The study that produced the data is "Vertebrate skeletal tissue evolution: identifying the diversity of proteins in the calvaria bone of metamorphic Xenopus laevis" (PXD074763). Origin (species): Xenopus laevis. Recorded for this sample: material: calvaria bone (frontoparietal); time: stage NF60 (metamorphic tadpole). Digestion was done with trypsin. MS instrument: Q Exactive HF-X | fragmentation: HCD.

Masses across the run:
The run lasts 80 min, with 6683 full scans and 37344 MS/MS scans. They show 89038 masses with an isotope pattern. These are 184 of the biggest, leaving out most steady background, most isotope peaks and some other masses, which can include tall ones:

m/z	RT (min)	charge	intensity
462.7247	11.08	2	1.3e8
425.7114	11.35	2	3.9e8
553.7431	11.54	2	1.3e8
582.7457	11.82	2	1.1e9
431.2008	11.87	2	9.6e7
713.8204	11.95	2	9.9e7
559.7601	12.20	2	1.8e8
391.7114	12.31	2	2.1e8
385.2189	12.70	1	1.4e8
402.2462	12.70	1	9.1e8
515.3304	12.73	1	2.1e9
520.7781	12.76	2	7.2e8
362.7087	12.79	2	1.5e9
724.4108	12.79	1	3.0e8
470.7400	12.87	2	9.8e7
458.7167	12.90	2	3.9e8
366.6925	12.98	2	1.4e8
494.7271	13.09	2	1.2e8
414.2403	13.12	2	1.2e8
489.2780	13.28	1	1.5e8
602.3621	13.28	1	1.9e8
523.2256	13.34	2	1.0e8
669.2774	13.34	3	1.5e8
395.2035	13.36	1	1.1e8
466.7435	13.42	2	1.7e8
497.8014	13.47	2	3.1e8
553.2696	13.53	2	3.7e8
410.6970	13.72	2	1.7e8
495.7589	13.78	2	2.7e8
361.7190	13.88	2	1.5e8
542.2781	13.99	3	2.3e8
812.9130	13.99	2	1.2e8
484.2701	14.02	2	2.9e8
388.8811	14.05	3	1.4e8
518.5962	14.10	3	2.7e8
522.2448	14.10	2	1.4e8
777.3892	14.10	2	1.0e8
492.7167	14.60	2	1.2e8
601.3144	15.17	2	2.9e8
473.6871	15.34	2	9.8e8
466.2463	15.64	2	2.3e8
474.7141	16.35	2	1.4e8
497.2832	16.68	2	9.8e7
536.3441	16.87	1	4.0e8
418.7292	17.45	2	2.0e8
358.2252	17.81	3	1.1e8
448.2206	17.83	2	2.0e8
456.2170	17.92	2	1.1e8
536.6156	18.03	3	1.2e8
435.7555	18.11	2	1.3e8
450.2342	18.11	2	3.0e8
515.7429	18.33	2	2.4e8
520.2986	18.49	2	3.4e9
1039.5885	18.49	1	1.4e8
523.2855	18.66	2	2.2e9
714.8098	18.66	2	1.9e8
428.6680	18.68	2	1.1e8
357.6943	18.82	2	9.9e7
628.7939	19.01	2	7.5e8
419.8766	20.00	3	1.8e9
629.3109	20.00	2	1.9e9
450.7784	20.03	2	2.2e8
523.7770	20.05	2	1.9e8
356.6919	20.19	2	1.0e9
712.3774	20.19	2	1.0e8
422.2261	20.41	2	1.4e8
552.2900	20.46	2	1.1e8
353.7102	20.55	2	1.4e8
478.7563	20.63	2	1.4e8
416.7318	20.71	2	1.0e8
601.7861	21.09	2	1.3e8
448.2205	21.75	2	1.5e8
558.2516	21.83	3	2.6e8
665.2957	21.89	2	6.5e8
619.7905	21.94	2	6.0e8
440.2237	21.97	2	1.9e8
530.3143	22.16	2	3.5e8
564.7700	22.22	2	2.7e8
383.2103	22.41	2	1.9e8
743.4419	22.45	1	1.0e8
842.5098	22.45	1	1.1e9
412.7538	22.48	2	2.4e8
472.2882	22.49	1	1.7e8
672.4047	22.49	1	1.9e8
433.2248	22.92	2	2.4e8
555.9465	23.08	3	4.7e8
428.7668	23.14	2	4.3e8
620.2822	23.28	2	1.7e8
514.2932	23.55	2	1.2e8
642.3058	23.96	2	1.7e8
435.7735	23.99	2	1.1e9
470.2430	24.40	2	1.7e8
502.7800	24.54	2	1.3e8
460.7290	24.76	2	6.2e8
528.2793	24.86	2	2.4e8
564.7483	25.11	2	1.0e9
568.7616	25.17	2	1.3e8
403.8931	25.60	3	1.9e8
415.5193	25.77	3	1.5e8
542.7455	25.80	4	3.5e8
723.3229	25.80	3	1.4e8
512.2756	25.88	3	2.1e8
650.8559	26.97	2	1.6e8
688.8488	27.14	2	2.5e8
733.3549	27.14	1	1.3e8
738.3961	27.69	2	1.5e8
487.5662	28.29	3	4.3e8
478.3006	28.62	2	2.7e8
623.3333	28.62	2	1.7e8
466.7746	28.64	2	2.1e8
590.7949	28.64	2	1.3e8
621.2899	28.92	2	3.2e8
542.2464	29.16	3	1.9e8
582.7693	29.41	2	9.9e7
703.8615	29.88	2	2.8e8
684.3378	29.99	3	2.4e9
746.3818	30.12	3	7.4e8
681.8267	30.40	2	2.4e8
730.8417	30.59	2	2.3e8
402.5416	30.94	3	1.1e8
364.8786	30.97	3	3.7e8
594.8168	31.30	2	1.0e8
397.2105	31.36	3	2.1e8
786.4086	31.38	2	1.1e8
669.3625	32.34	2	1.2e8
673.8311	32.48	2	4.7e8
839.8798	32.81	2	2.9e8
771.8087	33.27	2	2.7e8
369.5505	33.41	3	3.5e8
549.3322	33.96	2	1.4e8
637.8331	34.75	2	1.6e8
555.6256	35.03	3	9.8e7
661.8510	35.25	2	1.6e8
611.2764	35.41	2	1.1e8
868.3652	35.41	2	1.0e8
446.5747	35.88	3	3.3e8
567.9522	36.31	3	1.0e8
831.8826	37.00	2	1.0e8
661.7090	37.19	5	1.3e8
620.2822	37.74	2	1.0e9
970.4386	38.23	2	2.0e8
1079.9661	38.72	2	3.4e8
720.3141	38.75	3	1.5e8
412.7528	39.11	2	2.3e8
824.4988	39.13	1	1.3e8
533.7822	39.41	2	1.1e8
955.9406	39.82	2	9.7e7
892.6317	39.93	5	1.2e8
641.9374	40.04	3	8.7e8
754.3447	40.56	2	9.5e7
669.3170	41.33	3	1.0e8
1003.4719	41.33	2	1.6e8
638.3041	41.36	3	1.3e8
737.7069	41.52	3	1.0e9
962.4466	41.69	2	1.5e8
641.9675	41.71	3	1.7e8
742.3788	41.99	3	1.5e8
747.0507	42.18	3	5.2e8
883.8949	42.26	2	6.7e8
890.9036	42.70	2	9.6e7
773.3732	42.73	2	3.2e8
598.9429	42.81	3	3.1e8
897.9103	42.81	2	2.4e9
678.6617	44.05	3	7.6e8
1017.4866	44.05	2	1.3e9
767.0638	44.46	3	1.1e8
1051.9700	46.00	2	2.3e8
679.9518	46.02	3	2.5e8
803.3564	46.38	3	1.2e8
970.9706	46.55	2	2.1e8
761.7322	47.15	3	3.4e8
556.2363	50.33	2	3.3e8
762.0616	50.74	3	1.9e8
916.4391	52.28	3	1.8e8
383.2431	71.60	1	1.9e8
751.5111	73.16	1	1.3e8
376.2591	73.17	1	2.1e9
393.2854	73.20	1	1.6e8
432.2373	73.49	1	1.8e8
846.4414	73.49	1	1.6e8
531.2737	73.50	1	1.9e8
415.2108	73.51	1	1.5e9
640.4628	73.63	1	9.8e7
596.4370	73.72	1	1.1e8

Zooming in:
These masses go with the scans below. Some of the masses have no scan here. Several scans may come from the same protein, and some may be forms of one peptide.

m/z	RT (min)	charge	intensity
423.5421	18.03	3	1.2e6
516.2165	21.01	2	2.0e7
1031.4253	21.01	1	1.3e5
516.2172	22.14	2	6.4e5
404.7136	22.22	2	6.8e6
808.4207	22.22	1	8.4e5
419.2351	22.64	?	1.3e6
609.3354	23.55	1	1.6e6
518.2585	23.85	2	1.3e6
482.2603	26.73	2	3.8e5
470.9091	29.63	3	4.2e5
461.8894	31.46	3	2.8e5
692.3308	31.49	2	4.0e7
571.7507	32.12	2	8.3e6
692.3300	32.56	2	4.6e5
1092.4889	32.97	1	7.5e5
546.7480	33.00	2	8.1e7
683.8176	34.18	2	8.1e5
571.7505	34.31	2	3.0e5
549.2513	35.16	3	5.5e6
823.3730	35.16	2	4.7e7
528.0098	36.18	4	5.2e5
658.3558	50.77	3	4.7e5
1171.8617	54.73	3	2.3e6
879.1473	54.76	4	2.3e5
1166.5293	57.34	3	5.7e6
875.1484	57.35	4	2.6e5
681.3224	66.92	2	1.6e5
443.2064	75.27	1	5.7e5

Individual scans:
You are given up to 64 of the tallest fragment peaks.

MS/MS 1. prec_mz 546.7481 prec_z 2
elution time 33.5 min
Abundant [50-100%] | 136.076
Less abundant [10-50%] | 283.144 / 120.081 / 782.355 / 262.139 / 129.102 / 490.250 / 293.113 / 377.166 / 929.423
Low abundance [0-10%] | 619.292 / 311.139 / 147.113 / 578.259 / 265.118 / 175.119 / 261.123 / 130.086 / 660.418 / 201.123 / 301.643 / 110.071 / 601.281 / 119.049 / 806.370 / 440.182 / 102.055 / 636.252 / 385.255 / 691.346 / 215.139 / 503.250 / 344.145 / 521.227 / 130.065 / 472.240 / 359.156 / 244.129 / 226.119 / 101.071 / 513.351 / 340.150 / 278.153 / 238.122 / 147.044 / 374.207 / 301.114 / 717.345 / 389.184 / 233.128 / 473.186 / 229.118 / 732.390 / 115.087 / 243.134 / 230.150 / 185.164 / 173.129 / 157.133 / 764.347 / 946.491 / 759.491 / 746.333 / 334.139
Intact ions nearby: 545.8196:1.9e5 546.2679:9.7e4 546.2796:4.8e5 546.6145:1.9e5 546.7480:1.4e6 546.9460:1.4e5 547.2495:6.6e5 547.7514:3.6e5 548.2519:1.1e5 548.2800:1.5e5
Peptide candidates:
* YFYELDDK, probability 99%
Ions assigned: immonium E = 102.06, immonium F = 120.08, y1-18 = 129.10, y1-17 = 130.09, immonium Y = 136.08, y1 = 147.11, internal LD-28 = 201.12, internal EL-28 = 215.14, internal LD = 229.12, internal EL = 243.13, y2-18 = 244.13, y2 = 262.14, internal YE-28 = 265.12, a2 = 283.14, internal YE = 293.11, b2 = 311.14, internal LDD = 344.15, y3-18 = 359.16, y3 = 377.17, internal FYE = 440.18, y4-18 = 472.24, internal ELDD = 473.19, y4 = 490.25, internal YELD = 521.23, y5-18 = 601.28, y5 = 619.29, y6-18 = 764.35, y6 = 782.36, y7 = 929.42

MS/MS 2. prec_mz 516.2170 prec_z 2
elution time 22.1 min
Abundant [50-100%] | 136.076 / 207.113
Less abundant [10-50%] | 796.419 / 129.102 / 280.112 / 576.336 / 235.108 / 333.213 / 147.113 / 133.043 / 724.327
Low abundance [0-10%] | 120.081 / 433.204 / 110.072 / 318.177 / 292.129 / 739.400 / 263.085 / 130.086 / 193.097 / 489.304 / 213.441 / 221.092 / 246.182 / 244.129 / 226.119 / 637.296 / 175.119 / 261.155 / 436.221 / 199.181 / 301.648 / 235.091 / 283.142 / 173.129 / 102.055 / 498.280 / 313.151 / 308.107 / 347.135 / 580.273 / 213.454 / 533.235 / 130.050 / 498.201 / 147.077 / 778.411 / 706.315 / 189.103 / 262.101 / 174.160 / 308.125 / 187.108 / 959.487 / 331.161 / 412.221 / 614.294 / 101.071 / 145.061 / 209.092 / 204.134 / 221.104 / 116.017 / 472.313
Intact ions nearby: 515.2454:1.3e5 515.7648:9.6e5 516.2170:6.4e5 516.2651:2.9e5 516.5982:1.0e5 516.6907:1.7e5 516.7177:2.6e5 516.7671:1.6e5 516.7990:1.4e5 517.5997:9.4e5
Peptide candidates:
* C[Carbamidomethyl]FSGFDGNK, probability 99%
Ions assigned: immonium F = 120.08, y1-18 = 129.10, y1-17 = 130.09, a1 = 133.04, y1 = 147.11, y2-17 = 244.13, y2 = 261.16, a2 = 280.11, b2 = 308.11, y3 = 318.18, y4 = 433.20, y5 = 580.27, y6 = 637.30, y7-18 = 706.32, y7 = 724.33
Another precursor seems to contribute: AYGYSGVSVK (2+, m/z 515.76): b2 = 235.11, y2 = 246.18, b3 = 292.13, y3 = 333.21, y5 = 489.30, y6 = 576.34, y7 = 739.40, y8 = 796.42, y9 = 959.49

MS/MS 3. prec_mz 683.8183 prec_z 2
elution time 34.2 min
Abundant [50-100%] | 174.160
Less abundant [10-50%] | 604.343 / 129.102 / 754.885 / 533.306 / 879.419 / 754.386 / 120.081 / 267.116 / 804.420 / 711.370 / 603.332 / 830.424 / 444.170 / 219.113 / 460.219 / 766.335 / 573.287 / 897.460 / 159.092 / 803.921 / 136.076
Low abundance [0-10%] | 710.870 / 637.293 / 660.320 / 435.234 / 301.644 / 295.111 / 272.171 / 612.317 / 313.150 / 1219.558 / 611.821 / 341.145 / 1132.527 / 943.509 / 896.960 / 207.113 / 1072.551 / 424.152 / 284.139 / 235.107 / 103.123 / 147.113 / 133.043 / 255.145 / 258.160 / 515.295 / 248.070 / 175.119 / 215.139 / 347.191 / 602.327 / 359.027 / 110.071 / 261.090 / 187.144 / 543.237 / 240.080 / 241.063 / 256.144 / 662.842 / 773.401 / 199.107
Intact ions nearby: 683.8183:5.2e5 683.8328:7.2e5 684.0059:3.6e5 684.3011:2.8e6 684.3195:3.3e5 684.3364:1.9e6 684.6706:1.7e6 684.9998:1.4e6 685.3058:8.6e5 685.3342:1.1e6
Peptide candidates:
* FSN[Ammonia-loss]GVLESDYPR, probability 70%
Ions assigned: immonium F = 120.08, immonium Y = 136.08, y1 = 175.12, a2 = 207.11, b2 = 235.11, y2-17 = 255.15, y2 = 272.17, y3 = 435.23, y5 = 637.29, y6 = 766.34, y7 = 879.42, y10 = 1132.53, y11 = 1219.56

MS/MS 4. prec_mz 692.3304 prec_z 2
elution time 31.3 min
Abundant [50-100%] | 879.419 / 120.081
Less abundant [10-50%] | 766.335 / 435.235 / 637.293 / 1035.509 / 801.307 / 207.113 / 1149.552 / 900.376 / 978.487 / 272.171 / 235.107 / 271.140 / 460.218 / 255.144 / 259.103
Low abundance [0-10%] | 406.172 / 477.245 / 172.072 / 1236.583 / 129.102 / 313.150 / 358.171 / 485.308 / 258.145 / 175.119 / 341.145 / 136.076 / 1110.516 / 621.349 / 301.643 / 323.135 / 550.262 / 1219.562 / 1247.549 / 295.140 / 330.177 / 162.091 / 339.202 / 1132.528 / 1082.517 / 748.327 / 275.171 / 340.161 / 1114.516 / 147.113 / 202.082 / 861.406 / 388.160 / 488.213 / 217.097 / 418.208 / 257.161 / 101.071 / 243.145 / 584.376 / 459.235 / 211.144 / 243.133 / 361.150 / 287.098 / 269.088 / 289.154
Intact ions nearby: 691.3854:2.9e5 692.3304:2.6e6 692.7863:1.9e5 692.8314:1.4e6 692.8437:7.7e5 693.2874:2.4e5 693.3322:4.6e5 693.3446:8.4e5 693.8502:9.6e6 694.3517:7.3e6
Peptide candidates:
* FSNGVLESDYPR, probability 99%
Ions assigned: immonium F = 120.08, immonium Y = 136.08, internal NG = 172.07, y1 = 175.12, internal SN = 202.08, a2 = 207.11, b2-18 = 217.10, b2 = 235.11, internal LE = 243.13, y2-17 = 255.14, internal SNG = 259.10, internal NGV = 271.14, y2 = 272.17, internal SNGV = 358.17, b4-18 = 388.16, b4 = 406.17, y3-17 = 418.21, y3 = 435.24, b5-17 = 488.21, y4 = 550.26, y5 = 637.29, y6-18 = 748.33, y6 = 766.34, y7-18 = 861.41, y7 = 879.42, y8 = 978.49, y9 = 1035.51, y10-17 = 1132.53, y10 = 1149.55, y11-17 = 1219.56, y11 = 1236.58

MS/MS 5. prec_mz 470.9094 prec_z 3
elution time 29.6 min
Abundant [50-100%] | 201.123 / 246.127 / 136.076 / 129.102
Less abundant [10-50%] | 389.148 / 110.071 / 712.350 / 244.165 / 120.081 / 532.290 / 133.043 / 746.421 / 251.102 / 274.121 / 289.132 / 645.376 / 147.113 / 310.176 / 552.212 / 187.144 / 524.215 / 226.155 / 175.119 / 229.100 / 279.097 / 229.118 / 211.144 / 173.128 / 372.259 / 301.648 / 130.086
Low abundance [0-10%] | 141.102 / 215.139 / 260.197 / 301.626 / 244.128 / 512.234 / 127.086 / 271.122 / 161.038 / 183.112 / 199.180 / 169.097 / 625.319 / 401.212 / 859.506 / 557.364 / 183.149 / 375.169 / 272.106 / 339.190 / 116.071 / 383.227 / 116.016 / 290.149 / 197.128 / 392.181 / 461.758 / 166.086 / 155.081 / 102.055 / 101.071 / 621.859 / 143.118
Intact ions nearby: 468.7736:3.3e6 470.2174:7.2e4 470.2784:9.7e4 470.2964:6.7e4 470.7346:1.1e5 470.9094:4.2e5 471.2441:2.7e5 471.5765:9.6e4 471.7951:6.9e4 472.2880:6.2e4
Peptide candidates:
* C[Carbamidomethyl]IDYLTLC[Carbamidomethyl]KPK, probability 99%
Ions assigned: y1-18 = 129.10, y1-17 = 130.09, a1 = 133.04, immonium Y = 136.08, y1 = 147.11, y2-18 = 226.16, y2 = 244.17, a2 = 246.13, b2 = 274.12, y3 = 372.26, internal TLC[Carbamidomethyl] = 375.17, b3 = 389.15, internal IDY = 392.18, a4 = 524.22, y4 = 532.29, b4 = 552.21, y5 = 645.38, y6 = 746.42, y7 = 859.51

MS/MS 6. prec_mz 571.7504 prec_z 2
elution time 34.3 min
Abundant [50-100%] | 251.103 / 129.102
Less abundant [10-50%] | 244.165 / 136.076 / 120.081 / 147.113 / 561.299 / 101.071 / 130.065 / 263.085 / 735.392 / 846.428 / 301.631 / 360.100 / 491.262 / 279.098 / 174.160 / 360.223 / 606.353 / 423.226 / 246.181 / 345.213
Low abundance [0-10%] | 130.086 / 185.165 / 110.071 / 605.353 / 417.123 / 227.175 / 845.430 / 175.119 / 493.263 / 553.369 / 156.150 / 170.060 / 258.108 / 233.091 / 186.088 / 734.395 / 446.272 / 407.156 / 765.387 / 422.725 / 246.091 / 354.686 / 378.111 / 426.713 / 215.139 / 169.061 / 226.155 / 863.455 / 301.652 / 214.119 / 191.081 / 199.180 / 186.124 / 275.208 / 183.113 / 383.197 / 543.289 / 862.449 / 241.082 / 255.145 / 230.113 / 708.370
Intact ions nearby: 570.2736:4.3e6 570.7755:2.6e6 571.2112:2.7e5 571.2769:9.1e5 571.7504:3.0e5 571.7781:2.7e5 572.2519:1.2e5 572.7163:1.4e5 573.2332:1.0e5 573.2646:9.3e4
Peptide candidates:
* C[Pyro-carbamidomethyl]FSGFDGNKK, probability 75%
Ions assigned: immonium F = 120.08, y1-18 = 129.10, y1-17 = 130.09, y1 = 147.11, a2 = 263.09, y2 = 275.21, y6^2 = 354.69, b3-18 = 360.10, b3 = 378.11, y7^2 = 383.20, internal SGFD = 407.16, b4-18 = 417.12, y8^2 = 426.71, y4 = 446.27, y5-18 = 543.29, y5 = 561.30, y6 = 708.37, y7 = 765.39

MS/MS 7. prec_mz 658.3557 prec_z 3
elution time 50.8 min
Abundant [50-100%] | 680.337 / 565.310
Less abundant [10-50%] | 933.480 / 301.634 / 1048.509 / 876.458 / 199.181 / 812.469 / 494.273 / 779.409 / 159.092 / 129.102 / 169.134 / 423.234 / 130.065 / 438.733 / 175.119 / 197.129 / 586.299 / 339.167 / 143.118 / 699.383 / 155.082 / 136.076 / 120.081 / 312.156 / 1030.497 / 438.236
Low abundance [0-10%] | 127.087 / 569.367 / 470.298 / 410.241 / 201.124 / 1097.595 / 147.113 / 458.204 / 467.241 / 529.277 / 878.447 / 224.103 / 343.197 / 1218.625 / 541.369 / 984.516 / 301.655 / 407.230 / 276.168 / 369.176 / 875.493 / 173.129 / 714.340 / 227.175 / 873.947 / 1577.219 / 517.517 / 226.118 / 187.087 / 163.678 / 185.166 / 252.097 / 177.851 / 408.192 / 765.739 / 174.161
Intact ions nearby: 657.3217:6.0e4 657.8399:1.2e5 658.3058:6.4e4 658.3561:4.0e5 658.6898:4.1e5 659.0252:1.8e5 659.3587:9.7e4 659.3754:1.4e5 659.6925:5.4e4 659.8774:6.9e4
Peptide candidates:
* LIKDVWGIDGPVDAAFTR, probability 99%
Ions assigned: immonium F = 120.08, internal GP-28 = 127.09, internal GP = 155.08, immonium W = 159.09, b3-18^2 = 169.13, y1 = 175.12, internal PV = 197.13, a2 = 199.18, b2 = 227.18, y2 = 276.17, internal PVD = 312.16, internal KDV = 343.20, internal DGPV = 369.18, y3 = 423.23, y8^2 = 438.73, internal DVWG = 458.20, y9^2 = 467.24, b4 = 470.30, y4 = 494.27, internal KDVW = 529.28, a5 = 541.37, y5 = 565.31, b5 = 569.37, y6 = 680.34, y7 = 779.41, b7 = 812.47, y16^2 = 873.95, y8 = 876.46, y9 = 933.48, y10-18 = 1030.50, y10 = 1048.51, b10 = 1097.60, y12 = 1218.63

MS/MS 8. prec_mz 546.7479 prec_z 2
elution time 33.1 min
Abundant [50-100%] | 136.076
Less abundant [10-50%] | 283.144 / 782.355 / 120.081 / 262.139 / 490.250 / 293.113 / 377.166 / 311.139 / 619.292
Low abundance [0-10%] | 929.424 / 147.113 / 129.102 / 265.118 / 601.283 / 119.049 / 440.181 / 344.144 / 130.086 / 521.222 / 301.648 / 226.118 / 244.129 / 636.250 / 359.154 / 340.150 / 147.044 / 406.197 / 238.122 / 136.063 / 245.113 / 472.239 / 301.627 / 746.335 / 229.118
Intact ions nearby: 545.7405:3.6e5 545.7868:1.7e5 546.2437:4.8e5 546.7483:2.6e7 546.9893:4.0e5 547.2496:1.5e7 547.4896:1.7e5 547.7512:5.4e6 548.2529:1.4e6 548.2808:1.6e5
The same precursor as scan 1 and at about the same time. Shared peaks include that scan's b2, y1, y2, y3, y4, y5, y6 and y7.
Peptide candidates:
* YFYELDDK, probability 99%
Ions assigned: immonium F = 120.08, y1-18 = 129.10, y1-17 = 130.09, immonium Y = 136.08, y1 = 147.11, internal LD = 229.12, y2-18 = 244.13, y2-17 = 245.11, y2 = 262.14, internal YE-28 = 265.12, a2 = 283.14, internal YE = 293.11, b2 = 311.14, internal LDD = 344.14, y3-18 = 359.15, y3 = 377.17, internal YEL = 406.20, internal FYE = 440.18, y4-18 = 472.24, y4 = 490.25, internal YELD = 521.22, y5-18 = 601.28, y5 = 619.29, y6 = 782.36, y7 = 929.42

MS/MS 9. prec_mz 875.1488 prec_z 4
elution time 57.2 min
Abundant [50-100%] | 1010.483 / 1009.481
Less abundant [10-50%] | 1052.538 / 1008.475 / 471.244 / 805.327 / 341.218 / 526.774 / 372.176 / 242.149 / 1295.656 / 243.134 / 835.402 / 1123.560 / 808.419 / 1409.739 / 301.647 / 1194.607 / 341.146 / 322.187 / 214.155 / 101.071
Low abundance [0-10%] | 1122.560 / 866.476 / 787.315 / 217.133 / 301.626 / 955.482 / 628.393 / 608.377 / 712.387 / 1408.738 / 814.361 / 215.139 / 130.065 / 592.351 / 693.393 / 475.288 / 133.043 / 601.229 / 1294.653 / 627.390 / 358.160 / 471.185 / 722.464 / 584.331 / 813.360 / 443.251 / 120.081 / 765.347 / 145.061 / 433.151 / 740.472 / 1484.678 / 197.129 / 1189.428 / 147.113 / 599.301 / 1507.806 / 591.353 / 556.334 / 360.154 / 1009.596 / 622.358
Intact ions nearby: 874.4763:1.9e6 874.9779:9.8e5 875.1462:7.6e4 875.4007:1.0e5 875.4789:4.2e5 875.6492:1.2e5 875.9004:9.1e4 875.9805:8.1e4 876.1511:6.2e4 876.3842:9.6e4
Peptide candidates:
* IEEVIQPDQMEESQDELC[Carbamidomethyl]SGQPFDAFTNIK, probability 90%
Ions assigned: immonium Q = 101.07, immonium F = 120.08, immonium C(cam) = 133.04, y1 = 147.11, a2 = 215.14, b2 = 243.13, internal QPD = 341.15, internal VIQ = 341.22, internal EEV = 358.16, internal PFD = 360.15, b3 = 372.18, internal C[Carbamidomethyl]SGQ = 433.15, a4 = 443.25, b4 = 471.24, y4 = 475.29, y9^2 = 526.77, a5 = 556.33, b5 = 584.33, internal PDQME = 601.23, y5 = 622.36, y6 = 693.39, b6 = 712.39, y7 = 808.42, y8 = 955.48, y13 = 1484.68

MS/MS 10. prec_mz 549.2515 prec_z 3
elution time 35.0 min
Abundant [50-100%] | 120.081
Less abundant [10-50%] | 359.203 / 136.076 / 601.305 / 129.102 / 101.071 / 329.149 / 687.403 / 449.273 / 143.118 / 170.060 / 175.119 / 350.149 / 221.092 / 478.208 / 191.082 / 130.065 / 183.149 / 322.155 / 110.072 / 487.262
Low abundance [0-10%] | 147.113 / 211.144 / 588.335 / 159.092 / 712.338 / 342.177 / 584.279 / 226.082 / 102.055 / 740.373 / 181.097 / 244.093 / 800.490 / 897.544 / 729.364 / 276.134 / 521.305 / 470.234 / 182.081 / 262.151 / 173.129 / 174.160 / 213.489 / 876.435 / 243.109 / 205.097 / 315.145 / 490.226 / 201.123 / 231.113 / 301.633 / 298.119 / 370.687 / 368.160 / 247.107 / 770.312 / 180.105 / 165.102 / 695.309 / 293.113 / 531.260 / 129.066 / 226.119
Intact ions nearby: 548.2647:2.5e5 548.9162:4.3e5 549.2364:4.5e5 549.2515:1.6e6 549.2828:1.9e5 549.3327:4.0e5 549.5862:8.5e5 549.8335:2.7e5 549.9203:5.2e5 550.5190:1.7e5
Peptide candidates:
* YWQYEFQNQPSR, probability 99%
Ions assigned: immonium Q = 101.07, immonium E = 102.06, immonium F = 120.08, immonium Y = 136.08, immonium W = 159.09, y1 = 175.12, y3^2 = 180.11, internal QP = 226.12, internal QN = 243.11, y2 = 262.15, internal FQ = 276.13, internal YE = 293.11, internal WQ = 315.15, a2 = 322.16, y3-17 = 342.18, b2 = 350.15, y3 = 359.20, y4-17 = 470.23, b3 = 478.21, y4 = 487.26, y5-17 = 584.28, y5 = 601.31, y6-17 = 712.34, y6 = 729.36, b5 = 770.31, y7 = 876.44
Another precursor seems to contribute: ISPLVAELQK (2+, m/z 549.33): y1 = 147.11, b2 = 201.12, y5 = 588.34, y6 = 687.40, y7 = 800.49, y8 = 897.54

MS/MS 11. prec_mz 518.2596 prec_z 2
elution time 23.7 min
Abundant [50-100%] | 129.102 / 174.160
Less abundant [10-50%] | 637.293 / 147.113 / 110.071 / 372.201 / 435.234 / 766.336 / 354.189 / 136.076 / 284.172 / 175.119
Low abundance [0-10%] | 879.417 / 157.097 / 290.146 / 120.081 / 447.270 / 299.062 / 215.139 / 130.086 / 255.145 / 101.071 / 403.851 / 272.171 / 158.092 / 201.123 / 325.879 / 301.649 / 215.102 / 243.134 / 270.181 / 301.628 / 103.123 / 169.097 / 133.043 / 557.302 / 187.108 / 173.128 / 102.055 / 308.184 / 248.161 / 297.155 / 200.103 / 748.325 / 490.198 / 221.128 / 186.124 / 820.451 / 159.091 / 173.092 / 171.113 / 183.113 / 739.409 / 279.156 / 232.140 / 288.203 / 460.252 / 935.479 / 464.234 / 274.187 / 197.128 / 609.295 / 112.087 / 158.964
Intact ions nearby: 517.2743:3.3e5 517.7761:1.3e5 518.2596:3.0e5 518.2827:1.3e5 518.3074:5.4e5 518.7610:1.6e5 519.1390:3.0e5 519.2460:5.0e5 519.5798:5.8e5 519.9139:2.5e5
Against scan 4, this peptide measures about 348.14 Da lighter. The peaks in common include that scan's y1, y2, y3, y5, y6 and y7.
Peptide candidates:
* GVLESDYPR, probability 99%
Ions assigned: immonium E = 102.06, immonium R-17 = 112.09, a2 = 129.10, immonium Y = 136.08, b2 = 157.10, y1-17 = 158.09, y1 = 175.12, y2-17 = 255.15, b3 = 270.18, y2 = 272.17, y3 = 435.23, y5 = 637.29, y6-18 = 748.33, y6 = 766.34, y7 = 879.42

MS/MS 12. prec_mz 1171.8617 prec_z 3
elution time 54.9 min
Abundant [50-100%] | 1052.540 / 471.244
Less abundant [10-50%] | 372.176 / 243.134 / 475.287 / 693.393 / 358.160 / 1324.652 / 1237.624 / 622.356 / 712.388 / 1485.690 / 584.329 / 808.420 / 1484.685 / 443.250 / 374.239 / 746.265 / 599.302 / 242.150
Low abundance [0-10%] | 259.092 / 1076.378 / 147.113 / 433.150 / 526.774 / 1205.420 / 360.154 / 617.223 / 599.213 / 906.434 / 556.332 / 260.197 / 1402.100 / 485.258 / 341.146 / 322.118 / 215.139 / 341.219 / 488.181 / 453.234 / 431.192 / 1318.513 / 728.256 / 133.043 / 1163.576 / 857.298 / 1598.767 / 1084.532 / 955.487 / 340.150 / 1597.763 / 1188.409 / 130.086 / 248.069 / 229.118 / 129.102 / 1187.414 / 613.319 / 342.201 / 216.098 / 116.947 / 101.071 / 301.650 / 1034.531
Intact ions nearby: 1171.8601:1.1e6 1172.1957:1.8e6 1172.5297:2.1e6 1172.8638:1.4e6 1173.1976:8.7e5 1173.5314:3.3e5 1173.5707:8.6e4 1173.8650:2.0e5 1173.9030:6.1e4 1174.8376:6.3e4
Against scan 9, this peptide measures about 16.00 Da heavier. Shared peaks include scan 9's y1, y4, y5, y6, y7, y8, y9^2 and y13.
Peptide candidates:
* IEEVIQPDQM[Oxidation]EESQDELC[Carbamidomethyl]SGQPFDAFTNIK, probability 99%
Ions assigned: immonium Q = 101.07, y1-18 = 129.10, y1-17 = 130.09, immonium C(cam) = 133.04, y1 = 147.11, a2 = 215.14, internal SQ = 216.10, internal EV = 229.12, internal IQ = 242.15, b2 = 243.13, internal C[Carbamidomethyl]S = 248.07, internal EE = 259.09, y2 = 260.20, internal EEV-18 = 340.15, internal QPD = 341.15, internal VIQ = 341.22, internal EVI = 342.20, internal EEV = 358.16, internal PFD = 360.15, b3 = 372.18, y3 = 374.24, internal PFDA = 431.19, internal C[Carbamidomethyl]SGQ = 433.15, a4 = 443.25, b4-18 = 453.23, b4 = 471.24, y4 = 475.29, internal PDQM[Oxidation] = 488.18, y9^2 = 526.77, a5 = 556.33, b5 = 584.33, internal PDQM[Oxidation]E = 617.22, y5 = 622.36, y6 = 693.39, b6 = 712.39, internal PDQM[Oxidation]EE = 746.27, y7 = 808.42, y8 = 955.49, y10-17 = 1163.58, y11 = 1237.62, y12 = 1324.65, y13 = 1484.69, y13 iso1 = 1485.69, y14 = 1597.76, y14 iso1 = 1598.77

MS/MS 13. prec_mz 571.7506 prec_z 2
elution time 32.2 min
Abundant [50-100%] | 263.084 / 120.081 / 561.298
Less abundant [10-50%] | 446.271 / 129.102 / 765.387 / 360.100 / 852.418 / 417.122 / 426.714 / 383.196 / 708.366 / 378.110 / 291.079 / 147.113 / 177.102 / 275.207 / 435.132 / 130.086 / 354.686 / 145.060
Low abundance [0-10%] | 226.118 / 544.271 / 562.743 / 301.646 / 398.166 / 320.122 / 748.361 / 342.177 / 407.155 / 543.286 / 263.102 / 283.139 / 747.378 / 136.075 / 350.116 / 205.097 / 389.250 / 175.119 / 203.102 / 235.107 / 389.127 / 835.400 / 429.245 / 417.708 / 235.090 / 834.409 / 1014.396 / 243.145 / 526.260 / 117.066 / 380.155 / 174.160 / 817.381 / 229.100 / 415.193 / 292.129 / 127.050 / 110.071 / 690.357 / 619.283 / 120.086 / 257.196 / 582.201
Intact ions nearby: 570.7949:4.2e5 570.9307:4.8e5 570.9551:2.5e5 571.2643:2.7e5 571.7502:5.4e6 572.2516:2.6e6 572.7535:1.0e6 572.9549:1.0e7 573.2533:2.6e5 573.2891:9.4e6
Peptide candidates:
* C[Pyro-carbamidomethyl]FSGFDGNKK, probability 75%
Ions assigned: internal SG-28 = 117.07, immonium F = 120.08, internal SG-18 = 127.05, y1-18 = 129.10, y1-17 = 130.09, internal SG = 145.06, y1 = 147.11, internal GF-28 = 177.10, internal GF = 205.10, internal FS = 235.11, internal NK = 243.15, y2-18 = 257.20, a2 = 263.08, internal FD = 263.10, y2 = 275.21, b2 = 291.08, internal FSG = 292.13, internal GFD = 320.12, a3 = 350.12, y6^2 = 354.69, b3-18 = 360.10, b3 = 378.11, y7^2 = 383.20, y3 = 389.25, internal SGFD = 407.16, internal DGNK = 415.19, b4-18 = 417.12, y8-18^2 = 417.71, y8^2 = 426.71, y4-17 = 429.25, b4 = 435.13, y4 = 446.27, y5-18 = 543.29, y5-17 = 544.27, y5 = 561.30, parent-18^2 = 562.74, b5 = 582.20, y6-18 = 690.36, y6 = 708.37, y7-18 = 747.38, y7-17 = 748.36, y7 = 765.39, y8-18 = 834.41, y8-17 = 835.40, y8 = 852.42

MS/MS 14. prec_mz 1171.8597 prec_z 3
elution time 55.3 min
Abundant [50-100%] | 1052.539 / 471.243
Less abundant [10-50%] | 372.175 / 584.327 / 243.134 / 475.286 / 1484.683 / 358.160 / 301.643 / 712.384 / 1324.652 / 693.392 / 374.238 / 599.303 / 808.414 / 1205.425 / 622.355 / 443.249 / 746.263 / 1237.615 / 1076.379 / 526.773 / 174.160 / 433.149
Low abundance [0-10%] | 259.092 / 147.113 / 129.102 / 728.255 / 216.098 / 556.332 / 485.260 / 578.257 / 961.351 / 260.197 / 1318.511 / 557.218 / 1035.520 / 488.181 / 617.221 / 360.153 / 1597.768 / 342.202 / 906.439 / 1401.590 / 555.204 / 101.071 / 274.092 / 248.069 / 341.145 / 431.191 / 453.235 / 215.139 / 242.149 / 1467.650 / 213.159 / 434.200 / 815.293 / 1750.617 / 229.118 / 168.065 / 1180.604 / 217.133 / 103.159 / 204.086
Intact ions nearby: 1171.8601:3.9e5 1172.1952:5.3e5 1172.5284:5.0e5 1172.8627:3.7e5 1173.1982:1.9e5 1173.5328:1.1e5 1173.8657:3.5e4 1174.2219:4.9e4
Same precursor as scan 12 and at about the same time. The peaks in common include scan 12's y5, y6, y7, y9^2, y11, y12, y13 and y14.
Peptide candidates:
* IEEVIQPDQM[Oxidation]EESQDELC[Carbamidomethyl]SGQPFDAFTNIK, probability 99%
Ions assigned: immonium Q = 101.07, y1-18 = 129.10, y1 = 147.11, internal VI = 213.16, a2 = 215.14, internal SQ = 216.10, internal EV = 229.12, internal IQ = 242.15, b2 = 243.13, internal C[Carbamidomethyl]S = 248.07, internal EE = 259.09, y2 = 260.20, internal QPD = 341.15, internal EVI = 342.20, internal EEV = 358.16, internal PFD = 360.15, b3 = 372.18, y3 = 374.24, internal PFDA = 431.19, internal C[Carbamidomethyl]SGQ = 433.15, internal AFTN = 434.20, a4 = 443.25, b4-18 = 453.24, b4 = 471.24, y4 = 475.29, internal PDQM[Oxidation] = 488.18, y9^2 = 526.77, a5 = 556.33, internal PFDAF = 578.26, b5 = 584.33, internal PDQM[Oxidation]E = 617.22, y5 = 622.36, y6 = 693.39, b6 = 712.38, internal PDQM[Oxidation]EE = 746.26, y7 = 808.41, y9-17 = 1035.52, y10 = 1180.60, y11 = 1237.62, y12 = 1324.65, y24^2 = 1401.59, y13-17 = 1467.65, y13 = 1484.68, y14 = 1597.77

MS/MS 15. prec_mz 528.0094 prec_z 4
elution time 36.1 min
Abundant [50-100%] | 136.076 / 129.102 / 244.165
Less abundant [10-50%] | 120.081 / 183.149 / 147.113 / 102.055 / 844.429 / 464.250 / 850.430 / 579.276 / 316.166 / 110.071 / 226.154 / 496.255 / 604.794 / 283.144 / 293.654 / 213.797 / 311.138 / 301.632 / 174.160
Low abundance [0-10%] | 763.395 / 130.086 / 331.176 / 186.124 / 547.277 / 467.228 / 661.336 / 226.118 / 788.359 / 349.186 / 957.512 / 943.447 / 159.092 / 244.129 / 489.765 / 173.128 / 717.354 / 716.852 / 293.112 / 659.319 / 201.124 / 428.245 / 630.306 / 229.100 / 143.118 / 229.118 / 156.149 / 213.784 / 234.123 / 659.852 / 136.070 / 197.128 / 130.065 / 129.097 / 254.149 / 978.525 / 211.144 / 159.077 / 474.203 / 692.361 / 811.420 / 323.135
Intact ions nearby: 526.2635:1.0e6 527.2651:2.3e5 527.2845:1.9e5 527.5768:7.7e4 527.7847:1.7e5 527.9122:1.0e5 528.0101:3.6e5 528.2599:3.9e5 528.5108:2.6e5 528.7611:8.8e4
Peptide candidates:
* GKYFYELDDKSALDGYPK, probability 99%
Ions assigned: immonium E = 102.06, immonium F = 120.08, y1-18 = 129.10, y1-17 = 130.09, immonium Y = 136.08, y1 = 147.11, internal SA = 159.08, b2 = 186.12, internal LD-28 = 201.12, y2-18 = 226.15, internal LD = 229.12, internal DK = 244.13, y2 = 244.17, internal YF-28 = 283.14, internal YE = 293.11, internal YF = 311.14, b3-18 = 331.18, b3 = 349.19, y4 = 464.25, internal YFY = 474.20, y9^2 = 489.77, b4 = 496.26, y10^2 = 547.28, y5 = 579.28, y11^2 = 604.79, b10^2 = 630.31, b5 = 659.32, y12^2 = 661.34, y6 = 692.36, y13-18^2 = 716.85, y13-18^2 iso1 = 717.35, y7 = 763.40, b6 = 788.36, y8 = 850.43, y9 = 978.53

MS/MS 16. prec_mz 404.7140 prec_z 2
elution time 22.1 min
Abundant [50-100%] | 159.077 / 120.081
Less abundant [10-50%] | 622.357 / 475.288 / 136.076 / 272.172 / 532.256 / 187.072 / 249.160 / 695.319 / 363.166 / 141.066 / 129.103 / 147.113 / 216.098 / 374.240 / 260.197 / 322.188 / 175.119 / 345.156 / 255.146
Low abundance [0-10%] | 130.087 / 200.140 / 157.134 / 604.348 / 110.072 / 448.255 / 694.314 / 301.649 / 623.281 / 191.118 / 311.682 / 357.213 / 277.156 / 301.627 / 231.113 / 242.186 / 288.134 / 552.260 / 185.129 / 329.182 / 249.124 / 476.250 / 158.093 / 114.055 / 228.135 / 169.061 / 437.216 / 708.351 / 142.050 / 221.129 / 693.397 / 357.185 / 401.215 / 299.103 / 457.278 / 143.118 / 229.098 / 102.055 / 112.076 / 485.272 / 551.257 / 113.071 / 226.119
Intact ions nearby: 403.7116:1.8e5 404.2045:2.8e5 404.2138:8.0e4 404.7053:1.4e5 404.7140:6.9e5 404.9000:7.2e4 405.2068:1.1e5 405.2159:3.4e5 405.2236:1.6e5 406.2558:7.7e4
Compared with scan 9, this peptide measures about 2689.15 Da lighter. Recurring here: scan 9's y1, y4, y5 and y6.
Peptide candidates:
* DAFTNIK, probability 99%
Ions assigned: immonium F = 120.08, y1-18 = 129.10, y1-17 = 130.09, y1 = 147.11, a2 = 159.08, b2-18 = 169.06, b2 = 187.07, internal NI-28 = 200.14, internal TN = 216.10, internal FT-28 = 221.13, internal NI = 228.14, internal FT-18 = 231.11, y2-18 = 242.19, internal FT = 249.12, y2 = 260.20, y5^2 = 311.68, internal TNI = 329.18, internal FTN-18 = 345.16, y3-17 = 357.21, internal FTN = 363.17, y3 = 374.24, y4-18 = 457.28, y4 = 475.29, internal FTNI = 476.25, y5-18 = 604.35, y5 = 622.36, y6 = 693.40

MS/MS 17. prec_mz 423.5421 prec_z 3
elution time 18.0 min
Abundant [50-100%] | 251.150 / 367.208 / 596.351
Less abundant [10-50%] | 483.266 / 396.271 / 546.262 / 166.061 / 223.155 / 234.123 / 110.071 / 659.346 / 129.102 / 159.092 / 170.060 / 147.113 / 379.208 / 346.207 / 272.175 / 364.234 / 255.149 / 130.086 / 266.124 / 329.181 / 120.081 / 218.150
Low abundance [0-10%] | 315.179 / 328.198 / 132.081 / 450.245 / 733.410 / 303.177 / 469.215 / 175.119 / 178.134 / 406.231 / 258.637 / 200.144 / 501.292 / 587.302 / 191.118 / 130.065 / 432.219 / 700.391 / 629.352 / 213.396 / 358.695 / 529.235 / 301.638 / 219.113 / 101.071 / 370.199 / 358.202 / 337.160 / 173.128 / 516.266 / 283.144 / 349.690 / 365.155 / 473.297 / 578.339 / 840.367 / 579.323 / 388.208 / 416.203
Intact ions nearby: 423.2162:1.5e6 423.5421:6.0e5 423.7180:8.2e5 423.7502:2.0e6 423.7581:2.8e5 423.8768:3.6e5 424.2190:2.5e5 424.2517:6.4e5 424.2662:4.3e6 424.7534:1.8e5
Peptide candidates:
* FALPANNHNDR, probability 30%
Ions assigned: immonium H = 110.07, immonium F = 120.08, y1 = 175.12, a2 = 191.12, b2 = 219.11, y8^2 = 469.22, y7 = 840.37

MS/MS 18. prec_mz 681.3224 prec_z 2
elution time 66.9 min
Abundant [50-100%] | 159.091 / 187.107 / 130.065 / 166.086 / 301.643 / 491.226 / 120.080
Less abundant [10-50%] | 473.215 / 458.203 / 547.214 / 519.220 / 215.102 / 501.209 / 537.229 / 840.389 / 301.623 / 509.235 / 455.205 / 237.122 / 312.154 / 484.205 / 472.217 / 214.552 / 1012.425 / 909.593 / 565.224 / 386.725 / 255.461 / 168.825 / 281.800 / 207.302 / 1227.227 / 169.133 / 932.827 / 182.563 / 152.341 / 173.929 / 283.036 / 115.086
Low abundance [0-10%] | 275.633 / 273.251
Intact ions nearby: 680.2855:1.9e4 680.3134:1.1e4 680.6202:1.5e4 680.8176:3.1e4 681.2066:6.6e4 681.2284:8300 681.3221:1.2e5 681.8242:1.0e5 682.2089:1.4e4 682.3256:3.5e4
Peptide candidates:
* DVWGIDGPVDAAF, probability 80%
Ions assigned: immonium F = 120.08, immonium W = 159.09, y1 = 166.09, a2 = 187.11, b2 = 215.10, y2 = 237.12, internal PVD = 312.15, b4 = 458.20, internal WGID = 472.22, b8 = 840.39

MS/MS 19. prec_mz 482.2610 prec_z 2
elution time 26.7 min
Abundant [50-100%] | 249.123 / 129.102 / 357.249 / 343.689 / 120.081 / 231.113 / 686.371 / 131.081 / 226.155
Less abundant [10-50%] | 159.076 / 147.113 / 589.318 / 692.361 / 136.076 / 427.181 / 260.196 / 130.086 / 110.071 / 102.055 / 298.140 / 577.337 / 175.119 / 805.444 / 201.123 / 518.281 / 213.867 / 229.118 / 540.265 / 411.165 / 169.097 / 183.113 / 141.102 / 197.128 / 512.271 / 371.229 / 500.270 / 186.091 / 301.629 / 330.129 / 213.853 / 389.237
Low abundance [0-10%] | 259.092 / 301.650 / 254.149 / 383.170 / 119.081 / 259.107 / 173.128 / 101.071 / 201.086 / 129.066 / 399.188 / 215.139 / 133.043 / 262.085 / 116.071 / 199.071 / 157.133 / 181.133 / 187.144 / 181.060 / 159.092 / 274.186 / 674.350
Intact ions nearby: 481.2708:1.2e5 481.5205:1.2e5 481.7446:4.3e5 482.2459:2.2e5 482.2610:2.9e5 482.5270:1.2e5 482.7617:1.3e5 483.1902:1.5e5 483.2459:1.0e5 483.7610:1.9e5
Peptide candidates:
* SALDGYPKL, probability 99%
Ions assigned: a2 = 131.08, immonium Y = 136.08, b2 = 159.08, b3-18 = 254.15, y2 = 260.20, y3 = 357.25, y5 = 577.34, y6-18 = 674.35, y6 = 692.36, y7 = 805.44

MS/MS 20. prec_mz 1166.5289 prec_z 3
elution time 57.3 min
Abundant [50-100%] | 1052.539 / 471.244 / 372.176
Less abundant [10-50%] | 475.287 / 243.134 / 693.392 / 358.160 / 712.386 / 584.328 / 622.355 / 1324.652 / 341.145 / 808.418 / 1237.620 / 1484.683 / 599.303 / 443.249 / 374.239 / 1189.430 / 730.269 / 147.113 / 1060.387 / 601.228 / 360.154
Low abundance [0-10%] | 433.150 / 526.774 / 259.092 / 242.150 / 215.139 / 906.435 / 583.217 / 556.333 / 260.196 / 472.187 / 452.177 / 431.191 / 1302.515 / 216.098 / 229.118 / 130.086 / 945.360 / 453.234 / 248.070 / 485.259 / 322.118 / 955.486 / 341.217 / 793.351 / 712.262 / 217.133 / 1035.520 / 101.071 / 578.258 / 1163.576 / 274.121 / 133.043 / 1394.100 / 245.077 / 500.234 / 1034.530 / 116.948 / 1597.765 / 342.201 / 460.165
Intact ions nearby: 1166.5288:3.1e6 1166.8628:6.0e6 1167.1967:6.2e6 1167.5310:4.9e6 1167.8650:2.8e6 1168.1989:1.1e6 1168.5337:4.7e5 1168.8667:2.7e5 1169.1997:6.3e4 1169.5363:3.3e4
The same neutral mass as scan 9, at another charge and at about the same time. Recurring here: that scan's y1, y4, y5, y6, y7, y8, y9^2 and y13.
Peptide candidates:
* IEEVIQPDQMEESQDELC[Carbamidomethyl]SGQPFDAFTNIK, probability 99%
Ions assigned: immonium Q = 101.07, y1-17 = 130.09, immonium C(cam) = 133.04, y1 = 147.11, a2 = 215.14, internal SQ = 216.10, internal EV = 229.12, internal IQ = 242.15, b2 = 243.13, internal DE = 245.08, internal C[Carbamidomethyl]S = 248.07, internal EE = 259.09, y2 = 260.20, internal LC[Carbamidomethyl] = 274.12, internal QPD = 341.15, internal VIQ = 341.22, internal EVI = 342.20, internal EEV = 358.16, internal PFD = 360.15, b3 = 372.18, y3 = 374.24, internal PFDA = 431.19, internal C[Carbamidomethyl]SGQ = 433.15, a4 = 443.25, b4-18 = 453.23, internal ESQD = 460.17, b4 = 471.24, internal PDQM = 472.19, y4 = 475.29, y9^2 = 526.77, a5 = 556.33, internal PFDAF = 578.26, b5 = 584.33, internal PDQME = 601.23, y5 = 622.36, y6 = 693.39, b6 = 712.39, internal PDQMEE = 730.27, y7 = 808.42, y8 = 955.49, y10-17 = 1163.58, y11 = 1237.62, y12 = 1324.65, y13 = 1484.68, y14 = 1597.77

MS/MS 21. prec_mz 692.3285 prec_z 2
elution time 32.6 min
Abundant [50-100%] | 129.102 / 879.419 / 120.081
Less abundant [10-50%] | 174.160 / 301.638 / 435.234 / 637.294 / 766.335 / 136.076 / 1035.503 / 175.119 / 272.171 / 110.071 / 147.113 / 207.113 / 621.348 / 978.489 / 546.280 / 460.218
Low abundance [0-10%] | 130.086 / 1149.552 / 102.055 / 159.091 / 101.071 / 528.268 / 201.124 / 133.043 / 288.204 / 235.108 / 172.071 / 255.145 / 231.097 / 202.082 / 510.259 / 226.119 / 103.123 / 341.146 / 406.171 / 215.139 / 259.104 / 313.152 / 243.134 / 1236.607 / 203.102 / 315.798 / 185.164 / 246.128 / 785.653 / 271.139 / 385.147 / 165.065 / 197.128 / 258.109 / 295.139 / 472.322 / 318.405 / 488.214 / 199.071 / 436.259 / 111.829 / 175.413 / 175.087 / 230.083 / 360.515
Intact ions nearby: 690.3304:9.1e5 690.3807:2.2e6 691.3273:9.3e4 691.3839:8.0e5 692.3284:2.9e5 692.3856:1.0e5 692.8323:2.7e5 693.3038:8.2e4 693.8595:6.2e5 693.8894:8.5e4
The same precursor as scan 4. Recurring here: that scan's y2, y3, y5, y6, y7, y8, y9 and y10.
Peptide candidates:
* FSNGVLESDYPR, probability 99%
Ions assigned: immonium E = 102.06, immonium F = 120.08, immonium Y = 136.08, internal NG = 172.07, y1 = 175.12, internal SN = 202.08, a2 = 207.11, internal LE-28 = 215.14, b2 = 235.11, internal LE = 243.13, y2-17 = 255.15, internal SNG = 259.10, internal NGV = 271.14, y2 = 272.17, b4 = 406.17, y3 = 435.23, b5-17 = 488.21, y5 = 637.29, y6 = 766.34, y7 = 879.42, y8 = 978.49, y9 = 1035.50, y10 = 1149.55

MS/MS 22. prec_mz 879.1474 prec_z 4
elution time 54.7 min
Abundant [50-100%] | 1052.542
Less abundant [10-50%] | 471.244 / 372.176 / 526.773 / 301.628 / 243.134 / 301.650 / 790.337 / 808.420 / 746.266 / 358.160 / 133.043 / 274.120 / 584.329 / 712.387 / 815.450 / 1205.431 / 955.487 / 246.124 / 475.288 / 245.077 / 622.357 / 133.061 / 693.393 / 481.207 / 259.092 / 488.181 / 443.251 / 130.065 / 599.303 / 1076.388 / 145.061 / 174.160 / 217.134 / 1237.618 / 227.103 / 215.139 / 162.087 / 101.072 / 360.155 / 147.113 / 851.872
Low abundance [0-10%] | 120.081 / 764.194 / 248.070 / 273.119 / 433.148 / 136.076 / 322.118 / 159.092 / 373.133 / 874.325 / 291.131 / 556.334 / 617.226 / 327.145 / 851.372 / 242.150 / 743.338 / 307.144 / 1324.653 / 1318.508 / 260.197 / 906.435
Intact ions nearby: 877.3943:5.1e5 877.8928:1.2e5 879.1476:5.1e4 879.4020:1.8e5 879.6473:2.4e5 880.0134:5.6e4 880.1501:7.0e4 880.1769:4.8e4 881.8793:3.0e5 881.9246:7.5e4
Same neutral mass as scan 12, in a different charge state and at about the same time. Shared peaks include that scan's y4, y5, y6, y7, y8, y9^2, y11 and y12.
Peptide candidates:
* IEEVIQPDQM[Oxidation]EESQDELC[Carbamidomethyl]SGQPFDAFTNIK, probability 99%
Ions assigned: immonium Q = 101.07, immonium F = 120.08, immonium C(cam) = 133.04, internal SG = 145.06, y1 = 147.11, a2 = 215.14, internal IQ = 242.15, b2 = 243.13, internal DE = 245.08, internal C[Carbamidomethyl]S = 248.07, internal EE = 259.09, y2 = 260.20, internal SGQ = 273.12, internal LC[Carbamidomethyl] = 274.12, internal EEV = 358.16, internal PFD = 360.16, b3 = 372.18, internal QDE = 373.13, internal C[Carbamidomethyl]SGQ = 433.15, a4 = 443.25, b4 = 471.24, y4 = 475.29, internal FDAF = 481.21, internal PDQM[Oxidation] = 488.18, y9^2 = 526.77, a5 = 556.33, b5 = 584.33, internal PDQM[Oxidation]E = 617.23, y5 = 622.36, y6 = 693.39, b6 = 712.39, internal PDQM[Oxidation]EE = 746.27, y7 = 808.42, y8 = 955.49, y11 = 1237.62, y12 = 1324.65

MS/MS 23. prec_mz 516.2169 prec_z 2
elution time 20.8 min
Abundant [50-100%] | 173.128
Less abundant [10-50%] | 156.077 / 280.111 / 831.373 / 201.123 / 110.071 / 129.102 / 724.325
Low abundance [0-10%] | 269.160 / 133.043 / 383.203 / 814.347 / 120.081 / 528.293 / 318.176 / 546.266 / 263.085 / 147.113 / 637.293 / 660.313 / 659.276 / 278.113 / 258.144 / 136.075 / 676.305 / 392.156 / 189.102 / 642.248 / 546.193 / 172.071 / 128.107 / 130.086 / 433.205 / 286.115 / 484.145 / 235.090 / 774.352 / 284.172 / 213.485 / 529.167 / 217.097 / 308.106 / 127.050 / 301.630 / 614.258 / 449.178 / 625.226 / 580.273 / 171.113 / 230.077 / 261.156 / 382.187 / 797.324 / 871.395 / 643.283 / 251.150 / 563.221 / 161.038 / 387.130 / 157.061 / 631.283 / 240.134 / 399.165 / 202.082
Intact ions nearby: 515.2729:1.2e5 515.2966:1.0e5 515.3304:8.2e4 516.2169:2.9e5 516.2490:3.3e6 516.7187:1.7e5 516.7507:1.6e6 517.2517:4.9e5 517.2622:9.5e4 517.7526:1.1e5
The same precursor as scan 2. Recurring here: scan 2's b2, y1, y2, y3, y4, y5, y6 and y7.
Peptide candidates:
* C[Carbamidomethyl]FSGFDGNK, probability 99%
Ions assigned: immonium F = 120.08, y1-18 = 129.10, y1-17 = 130.09, a1 = 133.04, y1 = 147.11, y2 = 261.16, a2 = 280.11, b2 = 308.11, y3 = 318.18, y4 = 433.21, y5 = 580.27, y6 = 637.29, y7 = 724.33, y8 = 871.40

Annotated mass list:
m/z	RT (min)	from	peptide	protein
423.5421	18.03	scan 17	FALPANNHNDR (only a guess)	vtn.L, if the peptide is right
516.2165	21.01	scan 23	C[Carbamidomethyl]FSGFDGNK	vtn.L
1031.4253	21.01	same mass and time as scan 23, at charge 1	C[Carbamidomethyl]FSGFDGNK	vtn.L
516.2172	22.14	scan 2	C[Carbamidomethyl]FSGFDGNK	vtn.L
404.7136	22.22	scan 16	DAFTNIK	vtn.L
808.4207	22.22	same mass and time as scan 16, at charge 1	DAFTNIK	vtn.L
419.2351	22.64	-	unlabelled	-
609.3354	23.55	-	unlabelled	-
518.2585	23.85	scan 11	GVLESDYPR	vtn.L
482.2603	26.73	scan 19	SALDGYPKL	a variant or close relative of vtn.L
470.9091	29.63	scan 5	C[Carbamidomethyl]IDYLTLC[Carbamidomethyl]KPK	vtn.L
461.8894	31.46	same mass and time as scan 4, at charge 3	FSNGVLESDYPR	vtn.L
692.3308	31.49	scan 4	FSNGVLESDYPR	vtn.L
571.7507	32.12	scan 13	C[Pyro-carbamidomethyl]FSGFDGNKK (uncertain)	vtn.L, if the peptide is right
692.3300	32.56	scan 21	FSNGVLESDYPR	vtn.L
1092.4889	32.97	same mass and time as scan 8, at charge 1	YFYELDDK	vtn.L
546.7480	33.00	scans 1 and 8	YFYELDDK	vtn.L
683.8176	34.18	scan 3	FSN[Ammonia-loss]GVLESDYPR (uncertain)	vtn.L, if the peptide is right
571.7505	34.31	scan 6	C[Pyro-carbamidomethyl]FSGFDGNKK (uncertain)	vtn.L, if the peptide is right
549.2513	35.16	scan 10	YWQYEFQNQPSR	vtn.L
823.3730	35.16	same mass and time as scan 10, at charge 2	YWQYEFQNQPSR	vtn.L
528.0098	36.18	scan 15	GKYFYELDDKSALDGYPK	a variant or close relative of vtn.L
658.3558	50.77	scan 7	LIKDVWGIDGPVDAAFTR	vtn.L
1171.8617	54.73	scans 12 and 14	IEEVIQPDQM[Oxidation]EESQDELC[Carbamidomethyl]SGQPFDAFTNIK	vtn.L
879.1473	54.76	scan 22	IEEVIQPDQM[Oxidation]EESQDELC[Carbamidomethyl]SGQPFDAFTNIK	vtn.L
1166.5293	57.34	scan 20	IEEVIQPDQMEESQDELC[Carbamidomethyl]SGQPFDAFTNIK	vtn.L
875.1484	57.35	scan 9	IEEVIQPDQMEESQDELC[Carbamidomethyl]SGQPFDAFTNIK	vtn.L
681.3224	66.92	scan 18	DVWGIDGPVDAAF (uncertain)	vtn.L, if the peptide is right
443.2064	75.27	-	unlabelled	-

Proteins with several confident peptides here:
- Scans 1, 2, 4, 5, 7, 8, 9, 10, 11, 12, 14, 15, 16, 19, 20, 21, 22 and 23: 11 peptides of Vitronectin (vtn.L, C5H606) or of its close relatives. Scans 3, 6, 13, 17 and 18 may belong here too.